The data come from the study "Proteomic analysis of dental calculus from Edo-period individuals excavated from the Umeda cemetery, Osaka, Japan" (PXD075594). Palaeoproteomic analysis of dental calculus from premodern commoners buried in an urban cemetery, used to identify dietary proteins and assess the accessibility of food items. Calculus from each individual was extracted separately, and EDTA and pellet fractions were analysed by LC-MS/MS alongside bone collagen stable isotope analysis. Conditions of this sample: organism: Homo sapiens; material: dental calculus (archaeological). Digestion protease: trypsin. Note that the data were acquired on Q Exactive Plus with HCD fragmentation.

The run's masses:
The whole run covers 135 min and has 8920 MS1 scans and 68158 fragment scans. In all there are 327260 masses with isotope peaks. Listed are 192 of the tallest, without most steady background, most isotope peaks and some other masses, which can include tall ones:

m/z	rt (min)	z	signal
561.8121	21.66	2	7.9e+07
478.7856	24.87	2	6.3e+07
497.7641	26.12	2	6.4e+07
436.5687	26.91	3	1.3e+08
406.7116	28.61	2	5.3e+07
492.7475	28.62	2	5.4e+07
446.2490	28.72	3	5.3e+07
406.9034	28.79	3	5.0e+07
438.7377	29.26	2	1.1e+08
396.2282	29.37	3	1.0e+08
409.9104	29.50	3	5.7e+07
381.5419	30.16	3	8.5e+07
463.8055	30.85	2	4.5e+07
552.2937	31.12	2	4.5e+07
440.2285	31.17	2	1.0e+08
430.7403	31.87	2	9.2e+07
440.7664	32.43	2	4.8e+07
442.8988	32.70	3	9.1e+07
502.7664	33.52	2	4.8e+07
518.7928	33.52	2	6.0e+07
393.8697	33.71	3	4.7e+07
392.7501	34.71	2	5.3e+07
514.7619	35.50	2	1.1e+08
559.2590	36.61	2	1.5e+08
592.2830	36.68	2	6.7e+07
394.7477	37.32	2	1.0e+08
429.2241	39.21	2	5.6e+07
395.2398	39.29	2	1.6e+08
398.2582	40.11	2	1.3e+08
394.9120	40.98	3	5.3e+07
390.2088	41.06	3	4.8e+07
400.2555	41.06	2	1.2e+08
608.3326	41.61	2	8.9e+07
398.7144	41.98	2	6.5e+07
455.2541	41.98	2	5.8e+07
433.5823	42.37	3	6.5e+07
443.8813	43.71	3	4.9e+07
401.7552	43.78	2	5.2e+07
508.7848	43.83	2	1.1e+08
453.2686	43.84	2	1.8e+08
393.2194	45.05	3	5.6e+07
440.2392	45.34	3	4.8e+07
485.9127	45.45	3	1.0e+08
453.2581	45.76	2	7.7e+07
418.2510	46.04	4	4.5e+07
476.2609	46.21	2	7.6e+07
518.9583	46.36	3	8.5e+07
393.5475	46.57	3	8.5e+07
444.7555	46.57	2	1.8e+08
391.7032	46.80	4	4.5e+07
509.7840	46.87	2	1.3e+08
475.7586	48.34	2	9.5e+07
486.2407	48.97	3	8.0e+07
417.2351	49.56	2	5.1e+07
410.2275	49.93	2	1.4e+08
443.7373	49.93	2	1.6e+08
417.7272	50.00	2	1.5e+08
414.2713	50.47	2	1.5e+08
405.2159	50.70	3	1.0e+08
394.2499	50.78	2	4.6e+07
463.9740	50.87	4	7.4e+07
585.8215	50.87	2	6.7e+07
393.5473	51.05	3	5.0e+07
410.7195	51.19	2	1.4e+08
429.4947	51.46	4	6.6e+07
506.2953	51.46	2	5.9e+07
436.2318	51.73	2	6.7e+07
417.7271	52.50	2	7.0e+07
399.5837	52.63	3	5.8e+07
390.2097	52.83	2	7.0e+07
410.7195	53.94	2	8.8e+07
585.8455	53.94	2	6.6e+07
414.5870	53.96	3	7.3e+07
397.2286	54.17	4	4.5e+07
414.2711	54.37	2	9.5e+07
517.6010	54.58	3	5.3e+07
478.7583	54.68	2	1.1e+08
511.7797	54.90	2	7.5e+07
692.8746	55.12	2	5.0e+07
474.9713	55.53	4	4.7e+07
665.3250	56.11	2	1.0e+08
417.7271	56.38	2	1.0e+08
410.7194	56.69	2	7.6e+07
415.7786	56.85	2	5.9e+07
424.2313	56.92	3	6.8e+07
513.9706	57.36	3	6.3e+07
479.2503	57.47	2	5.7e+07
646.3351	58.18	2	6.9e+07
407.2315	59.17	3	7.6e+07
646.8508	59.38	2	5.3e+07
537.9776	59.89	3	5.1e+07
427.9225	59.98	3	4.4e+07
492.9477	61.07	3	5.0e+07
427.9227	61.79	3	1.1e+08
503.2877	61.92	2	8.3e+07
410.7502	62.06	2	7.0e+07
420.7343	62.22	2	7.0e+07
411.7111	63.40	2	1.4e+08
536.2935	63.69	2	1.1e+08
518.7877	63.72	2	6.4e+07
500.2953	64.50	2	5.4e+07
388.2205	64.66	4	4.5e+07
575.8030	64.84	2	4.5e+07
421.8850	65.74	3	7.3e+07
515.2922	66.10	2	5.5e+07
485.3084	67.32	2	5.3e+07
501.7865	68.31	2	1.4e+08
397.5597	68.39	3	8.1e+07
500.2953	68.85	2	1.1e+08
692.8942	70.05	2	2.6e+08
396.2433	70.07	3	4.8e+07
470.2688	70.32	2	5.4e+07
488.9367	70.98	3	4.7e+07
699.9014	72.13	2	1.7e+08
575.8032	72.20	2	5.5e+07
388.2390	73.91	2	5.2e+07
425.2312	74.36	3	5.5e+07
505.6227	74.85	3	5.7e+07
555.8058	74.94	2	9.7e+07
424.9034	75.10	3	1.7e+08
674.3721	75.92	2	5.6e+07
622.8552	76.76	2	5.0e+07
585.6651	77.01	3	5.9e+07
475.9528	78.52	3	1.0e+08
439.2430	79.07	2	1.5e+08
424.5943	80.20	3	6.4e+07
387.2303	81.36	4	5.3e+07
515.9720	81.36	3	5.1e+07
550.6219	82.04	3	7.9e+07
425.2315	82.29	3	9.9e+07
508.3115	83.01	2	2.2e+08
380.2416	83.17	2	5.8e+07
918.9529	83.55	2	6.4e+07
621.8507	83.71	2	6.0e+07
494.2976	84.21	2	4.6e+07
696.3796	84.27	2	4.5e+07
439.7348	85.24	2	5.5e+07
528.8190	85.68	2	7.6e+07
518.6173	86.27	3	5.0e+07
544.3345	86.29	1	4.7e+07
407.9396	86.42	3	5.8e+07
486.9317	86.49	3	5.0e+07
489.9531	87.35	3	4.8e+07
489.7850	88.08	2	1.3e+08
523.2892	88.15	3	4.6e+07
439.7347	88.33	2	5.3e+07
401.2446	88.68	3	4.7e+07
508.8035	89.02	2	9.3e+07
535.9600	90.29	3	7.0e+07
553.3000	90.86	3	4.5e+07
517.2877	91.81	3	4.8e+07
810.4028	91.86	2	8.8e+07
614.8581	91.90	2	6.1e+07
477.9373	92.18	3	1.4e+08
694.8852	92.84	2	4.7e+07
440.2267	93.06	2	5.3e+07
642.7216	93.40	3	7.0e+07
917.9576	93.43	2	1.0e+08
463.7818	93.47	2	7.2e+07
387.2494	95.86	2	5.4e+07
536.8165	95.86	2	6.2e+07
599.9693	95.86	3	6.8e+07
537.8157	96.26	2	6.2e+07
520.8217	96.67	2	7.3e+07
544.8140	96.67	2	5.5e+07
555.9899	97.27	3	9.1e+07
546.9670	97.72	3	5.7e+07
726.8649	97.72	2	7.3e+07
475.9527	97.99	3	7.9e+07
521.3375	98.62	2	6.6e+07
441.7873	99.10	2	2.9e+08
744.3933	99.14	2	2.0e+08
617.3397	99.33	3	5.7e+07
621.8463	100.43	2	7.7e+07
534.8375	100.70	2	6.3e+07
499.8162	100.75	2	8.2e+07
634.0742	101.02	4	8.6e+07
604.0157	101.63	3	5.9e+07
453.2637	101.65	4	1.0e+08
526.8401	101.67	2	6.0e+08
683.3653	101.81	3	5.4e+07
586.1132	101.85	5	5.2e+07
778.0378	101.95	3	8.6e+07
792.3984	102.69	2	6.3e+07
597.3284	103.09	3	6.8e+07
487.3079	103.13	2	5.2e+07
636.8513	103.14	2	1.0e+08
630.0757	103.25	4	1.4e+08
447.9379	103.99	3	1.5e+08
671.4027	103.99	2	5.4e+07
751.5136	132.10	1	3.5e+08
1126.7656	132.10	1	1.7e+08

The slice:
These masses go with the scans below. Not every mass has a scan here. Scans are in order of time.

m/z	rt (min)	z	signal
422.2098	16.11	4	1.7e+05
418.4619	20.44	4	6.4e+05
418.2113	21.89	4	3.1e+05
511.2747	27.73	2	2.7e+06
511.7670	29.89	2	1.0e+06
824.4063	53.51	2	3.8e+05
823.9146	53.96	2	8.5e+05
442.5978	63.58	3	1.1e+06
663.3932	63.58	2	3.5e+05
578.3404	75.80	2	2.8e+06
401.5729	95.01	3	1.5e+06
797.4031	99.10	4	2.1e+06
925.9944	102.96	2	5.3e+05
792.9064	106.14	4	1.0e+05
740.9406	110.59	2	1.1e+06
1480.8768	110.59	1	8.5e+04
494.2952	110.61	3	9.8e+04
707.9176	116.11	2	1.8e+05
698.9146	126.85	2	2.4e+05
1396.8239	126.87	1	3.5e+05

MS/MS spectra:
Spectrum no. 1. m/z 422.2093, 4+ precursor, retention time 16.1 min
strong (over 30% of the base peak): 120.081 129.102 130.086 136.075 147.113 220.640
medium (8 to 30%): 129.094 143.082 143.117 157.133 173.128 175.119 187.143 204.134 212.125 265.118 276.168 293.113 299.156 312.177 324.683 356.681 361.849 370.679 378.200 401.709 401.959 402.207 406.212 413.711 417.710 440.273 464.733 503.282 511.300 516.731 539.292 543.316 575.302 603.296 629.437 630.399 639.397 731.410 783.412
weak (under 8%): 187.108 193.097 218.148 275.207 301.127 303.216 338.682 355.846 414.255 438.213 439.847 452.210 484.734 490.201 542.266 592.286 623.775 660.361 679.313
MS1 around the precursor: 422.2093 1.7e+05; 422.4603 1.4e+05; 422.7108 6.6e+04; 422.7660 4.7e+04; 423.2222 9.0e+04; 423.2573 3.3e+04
Sequences that fit:
#1 M(ox)REGIHYEVDHRK, 99%
Interpreted peaks: 129.102 (y1-H2O), 130.086 (y1-NH3), 136.075 (immonium Y), 147.113 (y1), 212.125 (y3-NH3^2+), 220.640 (y3^2+), 303.216 (y2), 361.849 (y8^3+), 370.679 (b6^2+), 406.212 (precursor-CH4SO^4+), 417.710 (precursor-H2O^4+), 440.273 (y3), 452.210 (b7^2+), 464.733 (y7-H2O^2+), 490.201 (b4), 516.731 (b8^2+), 539.292 (b5-CH4SO), 542.266 (y8^2+), 603.296 (b5), 623.775 (b10^2+), 783.412 (y6)

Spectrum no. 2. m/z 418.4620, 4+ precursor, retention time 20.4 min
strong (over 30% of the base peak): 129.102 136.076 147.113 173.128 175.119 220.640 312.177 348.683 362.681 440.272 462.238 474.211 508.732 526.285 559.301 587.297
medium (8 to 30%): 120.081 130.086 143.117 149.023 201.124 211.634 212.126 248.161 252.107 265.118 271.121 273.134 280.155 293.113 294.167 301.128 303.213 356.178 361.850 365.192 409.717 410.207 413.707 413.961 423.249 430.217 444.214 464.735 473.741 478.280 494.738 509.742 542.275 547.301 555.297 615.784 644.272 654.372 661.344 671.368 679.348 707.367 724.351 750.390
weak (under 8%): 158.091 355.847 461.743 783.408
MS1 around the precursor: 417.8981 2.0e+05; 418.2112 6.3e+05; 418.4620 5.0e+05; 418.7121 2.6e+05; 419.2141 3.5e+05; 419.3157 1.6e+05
Sequences that fit:
#1 MREGIHYEVDHRK at M+1, 99%
Interpreted peaks: 129.102 (y1-H2O), 130.086 (y1-NH3), 136.076 (immonium Y), 147.113 (y1), 212.126 (y3-NH3^2+), 220.640 (y3^2+), 265.118 (int(YE-CO)), 271.121 (b2-NH3), 273.134 (int(HY-CO)), 293.113 (int(YE)), 294.167 (int(HR)), 301.128 (int(HY)), 303.213 (y2), 361.850 (y8^3+), 362.681 (b6^2+), 413.707 (precursor-H2O^4+), 413.961 (precursor-NH3^4+), 423.249 (y3-NH3), 440.272 (y3), 444.214 (b7^2+), 464.735 (y7-H2O^2+), 473.741 (y7^2+), 474.211 (b4), 508.732 (b8^2+), 542.275 (y8^2+), 555.297 (y4), 559.301 (a5), 587.297 (b5), 615.784 (b10^2+), 654.372 (y5), 724.351 (b6), 783.408 (y6)

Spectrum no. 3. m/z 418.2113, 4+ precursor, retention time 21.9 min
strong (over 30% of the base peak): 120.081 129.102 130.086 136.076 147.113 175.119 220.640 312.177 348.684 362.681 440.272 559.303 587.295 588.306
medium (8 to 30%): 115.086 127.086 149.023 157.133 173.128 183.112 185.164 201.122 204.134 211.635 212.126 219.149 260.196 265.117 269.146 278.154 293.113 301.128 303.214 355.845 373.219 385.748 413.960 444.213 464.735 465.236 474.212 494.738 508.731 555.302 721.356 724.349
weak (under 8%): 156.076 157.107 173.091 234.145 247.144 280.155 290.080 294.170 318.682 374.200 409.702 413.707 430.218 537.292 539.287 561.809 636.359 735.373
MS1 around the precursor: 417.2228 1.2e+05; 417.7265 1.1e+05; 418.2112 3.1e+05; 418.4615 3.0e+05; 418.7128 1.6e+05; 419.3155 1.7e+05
Relative to scan 1, this peptide measures about 15.99 Da lighter. Recurring here: scan 1's y1, y2, y3 and y3^2+. Moved by the same mass, divided by the ion's charge: scan 1's b4 to 474.212, b5 to 587.295, b6^2+ to 362.681, b7^2+ to 444.213, b8^2+ to 508.731.
Sequences that fit:
#1 MREGIHYEVDHRK, 99%
Interpreted peaks: 129.102 (y1-H2O), 130.086 (y1-NH3), 136.076 (immonium Y), 147.113 (y1), 212.126 (y3-NH3^2+), 220.640 (y3^2+), 265.117 (int(YE-CO)), 269.146 (y4-H2O^2+), 278.154 (y4^2+), 293.113 (int(YE)), 301.128 (int(HY)), 303.214 (y2), 318.682 (y5-H2O^2+), 362.681 (b6^2+), 413.707 (precursor-H2O^4+), 413.960 (precursor-H2O^4+ isotope), 440.272 (y3), 444.213 (b7^2+), 464.735 (y7-H2O^2+), 474.212 (b4), 508.731 (b8^2+), 537.292 (y4-H2O), 555.302 (y4), 559.303 (a5), 587.295 (b5), 636.359 (y5-H2O), 724.349 (b6)

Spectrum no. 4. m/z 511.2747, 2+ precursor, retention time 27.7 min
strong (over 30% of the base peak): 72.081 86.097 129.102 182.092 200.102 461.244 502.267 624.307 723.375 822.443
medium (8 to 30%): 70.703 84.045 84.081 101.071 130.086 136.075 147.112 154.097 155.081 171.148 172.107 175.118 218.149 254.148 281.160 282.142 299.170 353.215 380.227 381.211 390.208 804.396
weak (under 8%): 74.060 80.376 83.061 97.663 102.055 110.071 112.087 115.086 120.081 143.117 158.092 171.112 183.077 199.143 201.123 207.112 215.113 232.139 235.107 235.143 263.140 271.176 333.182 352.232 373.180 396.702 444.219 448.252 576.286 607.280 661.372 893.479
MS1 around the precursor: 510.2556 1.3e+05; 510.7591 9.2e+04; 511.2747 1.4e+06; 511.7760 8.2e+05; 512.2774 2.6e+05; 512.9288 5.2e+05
Sequences that fit:
#1 QAVVYAGTGR, 99%
Interpreted peaks: 72.081 (immonium V), 74.060 (immonium T), 84.045 (immonium Q-NH3), 101.071 (a1), 112.087 (immonium R-NH3), 136.075 (immonium Y), 143.117 (int(AV-CO)), 158.092 (y1-NH3), 171.112 (int(AV)), 171.148 (int(VV-CO)), 172.107 (a2), 175.118 (y1), 182.092 (b2-H2O), 183.077 (b2-NH3), 199.143 (int(VV)), 200.102 (b2), 207.112 (int(YA-CO)), 215.113 (y2-NH3), 232.139 (y2), 235.107 (int(YA)), 235.143 (int(VY-CO)), 263.140 (int(VY)), 271.176 (a3), 281.160 (b3-H2O), 282.142 (b3-NH3), 299.170 (b3), 373.180 (y4-NH3), 380.227 (b4-H2O), 381.211 (b4-NH3), 390.208 (y4), 444.219 (y5-NH3), 461.244 (y5), 502.267 (precursor-H2O^2+), 607.280 (y6-NH3), 624.307 (y6), 723.375 (y7), 822.443 (y8), 893.479 (y9)

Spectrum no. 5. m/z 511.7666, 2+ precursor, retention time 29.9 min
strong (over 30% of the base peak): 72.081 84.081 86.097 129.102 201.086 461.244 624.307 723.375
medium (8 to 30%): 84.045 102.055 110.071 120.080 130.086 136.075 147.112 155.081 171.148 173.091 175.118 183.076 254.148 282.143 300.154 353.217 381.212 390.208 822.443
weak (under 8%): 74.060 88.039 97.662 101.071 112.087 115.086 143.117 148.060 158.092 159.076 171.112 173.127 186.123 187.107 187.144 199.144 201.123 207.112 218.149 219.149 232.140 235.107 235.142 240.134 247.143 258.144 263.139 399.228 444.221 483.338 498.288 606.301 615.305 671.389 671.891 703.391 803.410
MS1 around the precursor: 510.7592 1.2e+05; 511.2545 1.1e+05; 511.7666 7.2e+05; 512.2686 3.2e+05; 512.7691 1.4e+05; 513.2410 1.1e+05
Compared with scan 4, this peptide measures about 0.98 Da heavier. Recurring here: scan 4's y1, y2, y4, y5, y6, y7 and y8. Moved by the same mass: that scan's b2 to 201.086, b3 to 300.154.
Sequences that fit:
#1 Q(deam)AVVYAGTGR, 99%
Interpreted peaks: 72.081 (immonium V), 74.060 (immonium T), 102.055 (a1), 112.087 (immonium R-NH3), 136.075 (immonium Y), 143.117 (int(AV-CO)), 158.092 (y1-NH3), 159.076 (int(GT)), 171.112 (int(AV)), 171.148 (int(VV-CO)), 173.091 (a2), 175.118 (y1), 183.076 (b2-H2O), 199.144 (int(VV)), 201.086 (b2), 207.112 (int(YA-CO)), 232.140 (y2), 235.107 (int(YA)), 235.142 (int(VY-CO)), 263.139 (int(VY)), 282.143 (b3-H2O), 300.154 (b3), 381.212 (b4-H2O), 390.208 (y4), 444.221 (y5-NH3), 461.244 (y5), 606.301 (y6-H2O), 615.305 (b6-H2O), 624.307 (y6), 723.375 (y7), 822.443 (y8)

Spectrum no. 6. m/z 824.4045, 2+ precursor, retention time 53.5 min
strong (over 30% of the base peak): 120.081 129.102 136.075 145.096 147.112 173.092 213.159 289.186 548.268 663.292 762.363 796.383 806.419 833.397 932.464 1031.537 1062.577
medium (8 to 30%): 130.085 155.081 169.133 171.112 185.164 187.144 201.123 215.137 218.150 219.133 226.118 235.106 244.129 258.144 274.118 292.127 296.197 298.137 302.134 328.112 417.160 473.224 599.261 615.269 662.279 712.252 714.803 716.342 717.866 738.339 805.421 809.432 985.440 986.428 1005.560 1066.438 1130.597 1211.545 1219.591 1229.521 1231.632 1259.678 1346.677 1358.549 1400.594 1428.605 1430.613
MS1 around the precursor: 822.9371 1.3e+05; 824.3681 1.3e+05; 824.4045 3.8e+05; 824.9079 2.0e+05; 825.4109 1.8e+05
Sequences that fit:
#1 TAEN(deam)TVVVAVDGSDAAK, 99%
Interpreted peaks: 129.102 (y1-H2O), 130.085 (y1-NH3), 145.096 (a2), 147.112 (y1), 155.081 (b2-H2O), 171.112 (int(VA)), 173.092 (b2), 201.123 (y2-NH3), 218.150 (y2), 289.186 (y3), 302.134 (b3), 417.160 (b4), 548.268 (y6), 599.261 (b6-H2O), 663.292 (y7), 716.342 (b7), 762.363 (y8), 833.397 (y9), 932.464 (y10), 1031.537 (y11), 1130.597 (y12), 1346.677 (y14)

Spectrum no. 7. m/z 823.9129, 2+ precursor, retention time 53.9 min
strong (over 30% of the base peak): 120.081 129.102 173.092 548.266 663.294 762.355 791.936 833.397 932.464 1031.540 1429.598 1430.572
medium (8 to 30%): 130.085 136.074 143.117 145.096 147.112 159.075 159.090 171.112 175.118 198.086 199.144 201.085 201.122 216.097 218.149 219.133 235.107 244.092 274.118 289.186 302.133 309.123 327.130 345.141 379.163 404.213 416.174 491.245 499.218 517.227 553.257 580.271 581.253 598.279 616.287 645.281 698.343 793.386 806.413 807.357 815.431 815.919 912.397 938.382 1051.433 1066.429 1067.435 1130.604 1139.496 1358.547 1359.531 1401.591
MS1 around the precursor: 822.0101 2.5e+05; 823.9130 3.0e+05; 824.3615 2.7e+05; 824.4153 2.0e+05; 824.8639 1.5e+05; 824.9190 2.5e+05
Against scan 6, the neutral mass is about 0.98 Da lighter. Shared peaks include that scan's y3, y6, y7, y8, y9, y10, y11 and y12. Shifted by that mass: that scan's b4 to 416.174.
Sequences that fit:
#1 TAENTVVVAVDGSDAAK, 99%
Interpreted peaks: 129.102 (y1-H2O), 130.085 (y1-NH3), 143.117 (int(VA-CO)), 145.096 (a2), 147.112 (y1), 171.112 (int(VA)), 173.092 (b2), 198.086 (int(NT-H2O)), 199.144 (int(VV)), 201.085 (int(AE)), 201.122 (y2-NH3), 216.097 (int(NT)), 218.149 (y2), 244.092 (int(EN)), 289.186 (y3), 302.133 (b3), 327.130 (int(ENT-H2O)), 345.141 (int(ENT)), 404.213 (y4), 416.174 (b4), 491.245 (y5), 499.218 (b5-H2O), 517.227 (b5), 548.266 (y6), 598.279 (b6-H2O), 616.287 (b6), 645.281 (y7-H2O), 663.294 (y7), 762.355 (y8), 833.397 (y9), 932.464 (y10), 1031.540 (y11), 1130.604 (y12)

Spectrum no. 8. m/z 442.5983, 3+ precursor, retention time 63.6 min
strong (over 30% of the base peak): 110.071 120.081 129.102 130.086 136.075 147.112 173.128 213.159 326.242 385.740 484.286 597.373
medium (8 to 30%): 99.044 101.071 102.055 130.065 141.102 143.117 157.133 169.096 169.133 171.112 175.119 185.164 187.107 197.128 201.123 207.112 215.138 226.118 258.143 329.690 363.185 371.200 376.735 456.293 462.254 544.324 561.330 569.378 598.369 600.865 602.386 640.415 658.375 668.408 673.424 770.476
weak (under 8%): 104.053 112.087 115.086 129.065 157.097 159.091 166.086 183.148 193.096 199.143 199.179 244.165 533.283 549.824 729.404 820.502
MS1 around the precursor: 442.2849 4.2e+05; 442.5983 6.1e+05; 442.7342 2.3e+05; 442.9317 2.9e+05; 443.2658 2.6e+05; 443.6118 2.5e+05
Sequences that fit:
#1 RDVIIAPVVSEK, 99%
Interpreted peaks: 102.055 (immonium E), 112.087 (immonium R-NH3), 129.102 (y1-H2O), 130.086 (y1-NH3), 147.112 (y1), 258.143 (y2-H2O), 326.242 (int(VII)), 329.690 (y6^2+), 363.185 (y3), 371.200 (b3), 456.293 (a4), 462.254 (y4), 484.286 (b4), 561.330 (y5), 569.378 (a5), 597.373 (b5), 640.415 (a6), 658.375 (y6), 668.408 (b6), 729.404 (y7)

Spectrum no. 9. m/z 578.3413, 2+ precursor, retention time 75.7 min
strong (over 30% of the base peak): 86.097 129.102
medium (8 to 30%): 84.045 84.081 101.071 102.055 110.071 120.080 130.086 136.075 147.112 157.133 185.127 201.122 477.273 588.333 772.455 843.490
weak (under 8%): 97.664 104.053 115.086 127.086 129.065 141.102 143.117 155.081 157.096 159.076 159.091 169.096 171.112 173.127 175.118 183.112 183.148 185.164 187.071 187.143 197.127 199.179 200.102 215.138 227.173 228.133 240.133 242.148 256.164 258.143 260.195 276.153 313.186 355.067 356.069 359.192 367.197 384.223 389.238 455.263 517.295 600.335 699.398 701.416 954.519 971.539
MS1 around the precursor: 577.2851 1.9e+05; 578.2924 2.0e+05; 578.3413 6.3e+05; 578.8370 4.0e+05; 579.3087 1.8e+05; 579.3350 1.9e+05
Sequences that fit:
#1 ALQAALAQIEK, 99%
Interpreted peaks: 84.045 (immonium E-H2O), 84.081 (immonium K-NH3), 86.097 (immonium L/I), 101.071 (immonium Q), 102.055 (immonium E), 129.102 (y1-H2O), 130.086 (y1-NH3), 147.112 (y1), 157.133 (a2), 185.127 (b2), 200.102 (int(QA)), 242.148 (int(LQ)), 256.164 (int(AAL)), 258.143 (y2-H2O), 276.153 (y2), 313.186 (b3), 367.197 (b4-NH3), 384.223 (b4), 389.238 (y3), 455.263 (b5), 477.273 (y9-H2O^2+), 517.295 (y4), 588.333 (y5), 701.416 (y6), 772.455 (y7), 843.490 (y8), 954.519 (y9-NH3), 971.539 (y9)

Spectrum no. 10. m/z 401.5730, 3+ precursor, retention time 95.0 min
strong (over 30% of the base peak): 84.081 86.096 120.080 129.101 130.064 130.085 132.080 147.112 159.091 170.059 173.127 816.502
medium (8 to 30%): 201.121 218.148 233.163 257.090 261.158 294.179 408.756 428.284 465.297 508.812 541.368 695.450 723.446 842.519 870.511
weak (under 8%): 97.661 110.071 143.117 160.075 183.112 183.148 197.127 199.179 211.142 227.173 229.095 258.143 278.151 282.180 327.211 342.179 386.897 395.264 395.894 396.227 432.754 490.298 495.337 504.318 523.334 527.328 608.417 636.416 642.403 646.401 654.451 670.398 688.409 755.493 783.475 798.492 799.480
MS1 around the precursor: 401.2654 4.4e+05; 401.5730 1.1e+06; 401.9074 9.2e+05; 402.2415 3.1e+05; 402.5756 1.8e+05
Sequences that fit:
#1 WSLGIRPVFK, 99%
Interpreted peaks: 84.081 (immonium K-NH3), 86.096 (immonium L/I), 120.080 (immonium F), 129.101 (y1-H2O), 130.085 (y1-NH3), 147.112 (y1), 159.091 (immonium W), 173.127 (int(SL-CO)), 183.112 (int(SL-H2O)), 197.127 (y3^2+), 201.121 (int(SL)), 258.143 (int(SLG)), 294.179 (y2), 327.211 (int(GIR)), 395.894 (precursor-NH3^3+), 396.227 (precursor-NH3^3+ isotope), 408.756 (y7^2+), 465.297 (y8^2+), 490.298 (y4), 508.812 (y9^2+), 646.401 (y5), 799.480 (y7-NH3), 816.502 (y7)

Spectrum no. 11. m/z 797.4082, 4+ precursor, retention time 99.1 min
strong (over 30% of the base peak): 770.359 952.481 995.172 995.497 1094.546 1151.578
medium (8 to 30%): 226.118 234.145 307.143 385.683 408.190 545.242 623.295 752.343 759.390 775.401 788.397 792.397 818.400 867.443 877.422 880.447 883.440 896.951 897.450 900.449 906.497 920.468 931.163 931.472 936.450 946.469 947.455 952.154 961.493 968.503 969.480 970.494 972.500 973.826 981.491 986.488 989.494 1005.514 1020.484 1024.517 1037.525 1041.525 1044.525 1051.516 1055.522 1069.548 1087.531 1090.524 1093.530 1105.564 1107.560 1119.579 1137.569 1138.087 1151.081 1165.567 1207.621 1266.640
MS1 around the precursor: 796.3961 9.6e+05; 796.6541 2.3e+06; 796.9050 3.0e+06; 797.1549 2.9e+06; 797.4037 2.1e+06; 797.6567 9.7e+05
Sequences that fit:
#1 SIEGVVRGITAETTLRSYM(ox)GYIPQHTC(cam)K at M+3, 90%
Interpreted peaks: 307.143 (y2), 385.683 (y6^2+), 408.190 (y3), 545.242 (y4), 752.343 (y6-H2O), 770.359 (y6), 792.397 (precursor-NH3^4+), 880.447 (b24^3+), 883.440 (y7), 952.154 (y25^3+), 952.481 (y25^3+ isotope), 995.172 (y26^3+), 1069.548 (b20^2+), 1151.081 (b21^2+), 1151.578 (b21^2+ isotope), 1207.621 (b22^2+)

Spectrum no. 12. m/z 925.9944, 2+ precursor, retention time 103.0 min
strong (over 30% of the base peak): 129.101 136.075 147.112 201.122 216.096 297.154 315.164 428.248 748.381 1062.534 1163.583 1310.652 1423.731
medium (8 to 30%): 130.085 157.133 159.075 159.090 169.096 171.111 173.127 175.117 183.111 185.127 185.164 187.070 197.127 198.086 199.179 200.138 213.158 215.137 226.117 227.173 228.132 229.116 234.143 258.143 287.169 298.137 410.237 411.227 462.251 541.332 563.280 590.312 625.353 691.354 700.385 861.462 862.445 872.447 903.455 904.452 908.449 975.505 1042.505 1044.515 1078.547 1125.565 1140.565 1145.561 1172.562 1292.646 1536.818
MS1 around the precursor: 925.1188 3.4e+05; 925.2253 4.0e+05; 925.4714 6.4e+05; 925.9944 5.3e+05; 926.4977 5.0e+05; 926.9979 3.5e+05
Sequences that fit:
#1 NTVLIFTSNLGTQDISK, 99%
Interpreted peaks: 129.101 (y1-H2O), 130.085 (y1-NH3), 147.112 (y1), 159.075 (int(GT)), 171.111 (int(LG)), 173.127 (int(TV-CO)), 183.111 (int(TV-H2O)), 185.164 (int(VL-CO)), 198.086 (b2-H2O), 199.179 (int(LI-CO)), 200.138 (int(NL-CO)), 201.122 (int(TV)), 213.158 (int(VL)), 216.096 (b2), 227.173 (int(LI)), 228.132 (int(NL)), 229.116 (int(DI)), 234.143 (y2), 287.169 (a3), 297.154 (b3-H2O), 298.137 (b3-NH3), 315.164 (b3), 410.237 (b4-H2O), 428.248 (b4), 462.251 (y4), 541.332 (b5), 590.312 (y5), 691.354 (y6), 748.381 (y7), 861.462 (y8), 975.505 (y9), 1062.534 (y10), 1163.583 (y11), 1292.646 (y12-H2O), 1310.652 (y12), 1423.731 (y13), 1536.818 (y14)

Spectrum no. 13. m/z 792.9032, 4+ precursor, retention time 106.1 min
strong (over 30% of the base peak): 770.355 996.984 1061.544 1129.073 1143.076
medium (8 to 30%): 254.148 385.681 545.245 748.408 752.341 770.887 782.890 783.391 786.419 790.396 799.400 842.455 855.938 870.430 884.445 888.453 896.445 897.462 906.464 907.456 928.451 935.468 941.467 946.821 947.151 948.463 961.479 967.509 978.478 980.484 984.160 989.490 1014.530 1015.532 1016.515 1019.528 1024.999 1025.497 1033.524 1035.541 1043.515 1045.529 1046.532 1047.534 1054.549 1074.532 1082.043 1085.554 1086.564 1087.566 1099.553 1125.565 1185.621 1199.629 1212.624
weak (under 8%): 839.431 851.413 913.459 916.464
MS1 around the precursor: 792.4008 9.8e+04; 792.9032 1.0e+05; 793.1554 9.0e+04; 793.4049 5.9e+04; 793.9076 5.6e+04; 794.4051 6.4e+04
Sequences that fit:
#1 SIEGVVRGITAETTLRSYMGYIPQHTC(cam)K at M+1, 90%
Interpreted peaks: 385.681 (y6^2+), 545.245 (y4), 752.341 (y6-H2O), 770.355 (y6), 770.887 (y27^4+), 946.821 (y25^3+), 947.151 (y25^3+ isotope), 967.509 (b18^2+), 978.478 (y16^2+), 1061.544 (b20^2+), 1143.076 (b21^2+), 1199.629 (b22^2+)

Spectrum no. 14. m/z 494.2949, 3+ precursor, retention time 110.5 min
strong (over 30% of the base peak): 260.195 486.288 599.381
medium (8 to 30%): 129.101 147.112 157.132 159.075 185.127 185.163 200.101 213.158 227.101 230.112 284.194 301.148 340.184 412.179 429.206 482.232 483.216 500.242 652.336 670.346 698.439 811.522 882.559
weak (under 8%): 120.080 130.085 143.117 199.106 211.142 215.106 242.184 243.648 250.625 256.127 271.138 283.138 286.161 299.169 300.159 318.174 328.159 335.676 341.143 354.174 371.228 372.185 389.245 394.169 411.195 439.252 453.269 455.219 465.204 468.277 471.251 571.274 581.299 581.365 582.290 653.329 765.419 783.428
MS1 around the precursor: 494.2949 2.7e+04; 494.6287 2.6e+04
Sequences that fit:
#1 TGAAQAVALVIPELK, 99%
Interpreted peaks: 129.101 (y1-H2O), 130.085 (y1-NH3), 147.112 (y1), 157.132 (int(AL-CO)), 159.075 (b2), 185.127 (int(AL)), 185.163 (int(LV-CO)), 199.106 (int(PE-CO)), 200.101 (int(AQ)), 211.142 (int(IP)), 213.158 (int(LV)), 227.101 (int(PE)), 230.112 (b3), 242.184 (y2-H2O), 243.648 (y4^2+), 260.195 (y2), 271.138 (int(AAQ)), 283.138 (b4-H2O), 284.194 (int(VAL)), 299.169 (int(QAV)), 301.148 (b4), 328.159 (int(GAAQ)), 340.184 (int(IPE)), 371.228 (y3-H2O), 411.195 (b5-H2O), 412.179 (b5-NH3), 429.206 (b5), 439.252 (int(VIPE)), 453.269 (int(IPEL)), 468.277 (y4-H2O), 482.232 (b6-H2O), 483.216 (b6-NH3), 486.288 (y4), 500.242 (b6), 581.299 (b7-H2O), 581.365 (y5-H2O), 652.336 (b8-H2O), 670.346 (b8), 698.439 (y6), 765.419 (b9-H2O), 783.428 (b9), 811.522 (y7), 882.559 (y8)

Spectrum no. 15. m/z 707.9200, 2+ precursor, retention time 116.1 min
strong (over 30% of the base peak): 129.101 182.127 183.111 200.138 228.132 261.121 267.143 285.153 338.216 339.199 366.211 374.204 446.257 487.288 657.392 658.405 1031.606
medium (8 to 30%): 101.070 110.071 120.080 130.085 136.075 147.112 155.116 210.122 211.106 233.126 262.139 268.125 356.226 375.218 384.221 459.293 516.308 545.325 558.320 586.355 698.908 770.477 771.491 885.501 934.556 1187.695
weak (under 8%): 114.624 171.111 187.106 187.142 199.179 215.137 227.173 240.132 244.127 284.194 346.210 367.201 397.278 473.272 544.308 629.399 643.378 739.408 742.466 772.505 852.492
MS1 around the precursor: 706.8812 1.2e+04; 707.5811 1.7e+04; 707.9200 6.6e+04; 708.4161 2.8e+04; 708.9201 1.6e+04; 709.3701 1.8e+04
Sequences that fit:
#1 QVGVPYILVALN(deam)K, 99%
Interpreted peaks: 101.070 (a1), 129.101 (y1-H2O), 130.085 (y1-NH3), 136.075 (immonium Y), 147.112 (y1), 171.111 (int(VA)), 199.179 (int(IL-CO)), 200.138 (a2), 210.122 (b2-H2O), 211.106 (b2-NH3), 227.173 (int(IL)), 228.132 (b2), 233.126 (int(PY-CO)), 244.127 (y2-H2O), 261.121 (int(PY)), 262.139 (y2), 267.143 (b3-H2O), 268.125 (b3-NH3), 284.194 (int(LVA)), 285.153 (b3), 356.226 (a4), 366.211 (b4-H2O), 374.204 (int(PYI)), 375.218 (y3), 384.221 (b4), 397.278 (int(ILVA)), 446.257 (y4), 473.272 (int(VPYI)), 487.288 (int(PYIL)), 516.308 (y9^2+), 545.325 (y5), 586.355 (int(PYILV)), 657.392 (int(PYILVA)), 658.405 (y6), 698.908 (precursor-H2O^2+), 739.408 (b7-H2O), 771.491 (y7), 852.492 (b8-H2O), 934.556 (y8), 1031.606 (y9), 1187.695 (y11)

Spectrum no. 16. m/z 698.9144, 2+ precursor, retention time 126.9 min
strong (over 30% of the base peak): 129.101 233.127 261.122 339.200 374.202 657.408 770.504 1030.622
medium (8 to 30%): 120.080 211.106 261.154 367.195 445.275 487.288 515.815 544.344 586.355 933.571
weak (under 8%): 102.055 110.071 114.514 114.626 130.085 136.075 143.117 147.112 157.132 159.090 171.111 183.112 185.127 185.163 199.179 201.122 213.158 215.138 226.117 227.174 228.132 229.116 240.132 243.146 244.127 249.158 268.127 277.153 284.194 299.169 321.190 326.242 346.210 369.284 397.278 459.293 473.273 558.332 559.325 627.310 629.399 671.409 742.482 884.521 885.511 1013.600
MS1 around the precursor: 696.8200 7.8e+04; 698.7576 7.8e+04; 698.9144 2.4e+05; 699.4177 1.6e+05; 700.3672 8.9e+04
Sequences that fit:
#1 (pyro)-QVGVPYILVALNK, 99%
Interpreted peaks: 129.101 (y1-H2O), 130.085 (y1-NH3), 136.075 (immonium Y), 147.112 (y1), 183.112 (a2), 211.106 (b2), 240.132 (a3), 244.127 (y2-NH3), 261.154 (y2), 268.127 (b3), 284.194 (int(LVA)), 299.169 (int(ALN)), 326.242 (int(ILV)), 339.200 (a4), 367.195 (b4), 374.202 (int(PYI)), 397.278 (int(ILVA)), 445.275 (y4), 473.273 (int(VPYI)), 487.288 (int(PYIL)), 515.815 (y9^2+), 544.344 (y5), 586.355 (int(PYILV)), 627.310 (b6), 770.504 (y7), 933.571 (y8), 1013.600 (y9-NH3), 1030.622 (y9)

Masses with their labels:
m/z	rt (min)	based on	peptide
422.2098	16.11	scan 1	M(ox)REGIHYEVDHRK
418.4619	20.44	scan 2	MREGIHYEVDHRK at M+1
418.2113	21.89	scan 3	MREGIHYEVDHRK
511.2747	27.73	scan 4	QAVVYAGTGR
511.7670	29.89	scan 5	Q(deam)AVVYAGTGR
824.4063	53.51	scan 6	TAEN(deam)TVVVAVDGSDAAK
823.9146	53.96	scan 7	TAENTVVVAVDGSDAAK
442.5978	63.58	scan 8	RDVIIAPVVSEK
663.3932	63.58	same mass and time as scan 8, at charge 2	RDVIIAPVVSEK
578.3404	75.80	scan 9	ALQAALAQIEK
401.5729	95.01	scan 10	WSLGIRPVFK
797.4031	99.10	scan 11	SIEGVVRGITAETTLRSYM(ox)GYIPQHTC(cam)K at M+3
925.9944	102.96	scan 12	NTVLIFTSNLGTQDISK
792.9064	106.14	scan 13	SIEGVVRGITAETTLRSYMGYIPQHTC(cam)K at M+1
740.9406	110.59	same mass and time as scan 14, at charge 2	TGAAQAVALVIPELK
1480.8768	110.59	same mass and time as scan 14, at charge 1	TGAAQAVALVIPELK
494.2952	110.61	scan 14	TGAAQAVALVIPELK
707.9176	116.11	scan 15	QVGVPYILVALN(deam)K
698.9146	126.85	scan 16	(pyro)-QVGVPYILVALNK
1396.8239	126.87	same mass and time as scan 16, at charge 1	(pyro)-QVGVPYILVALNK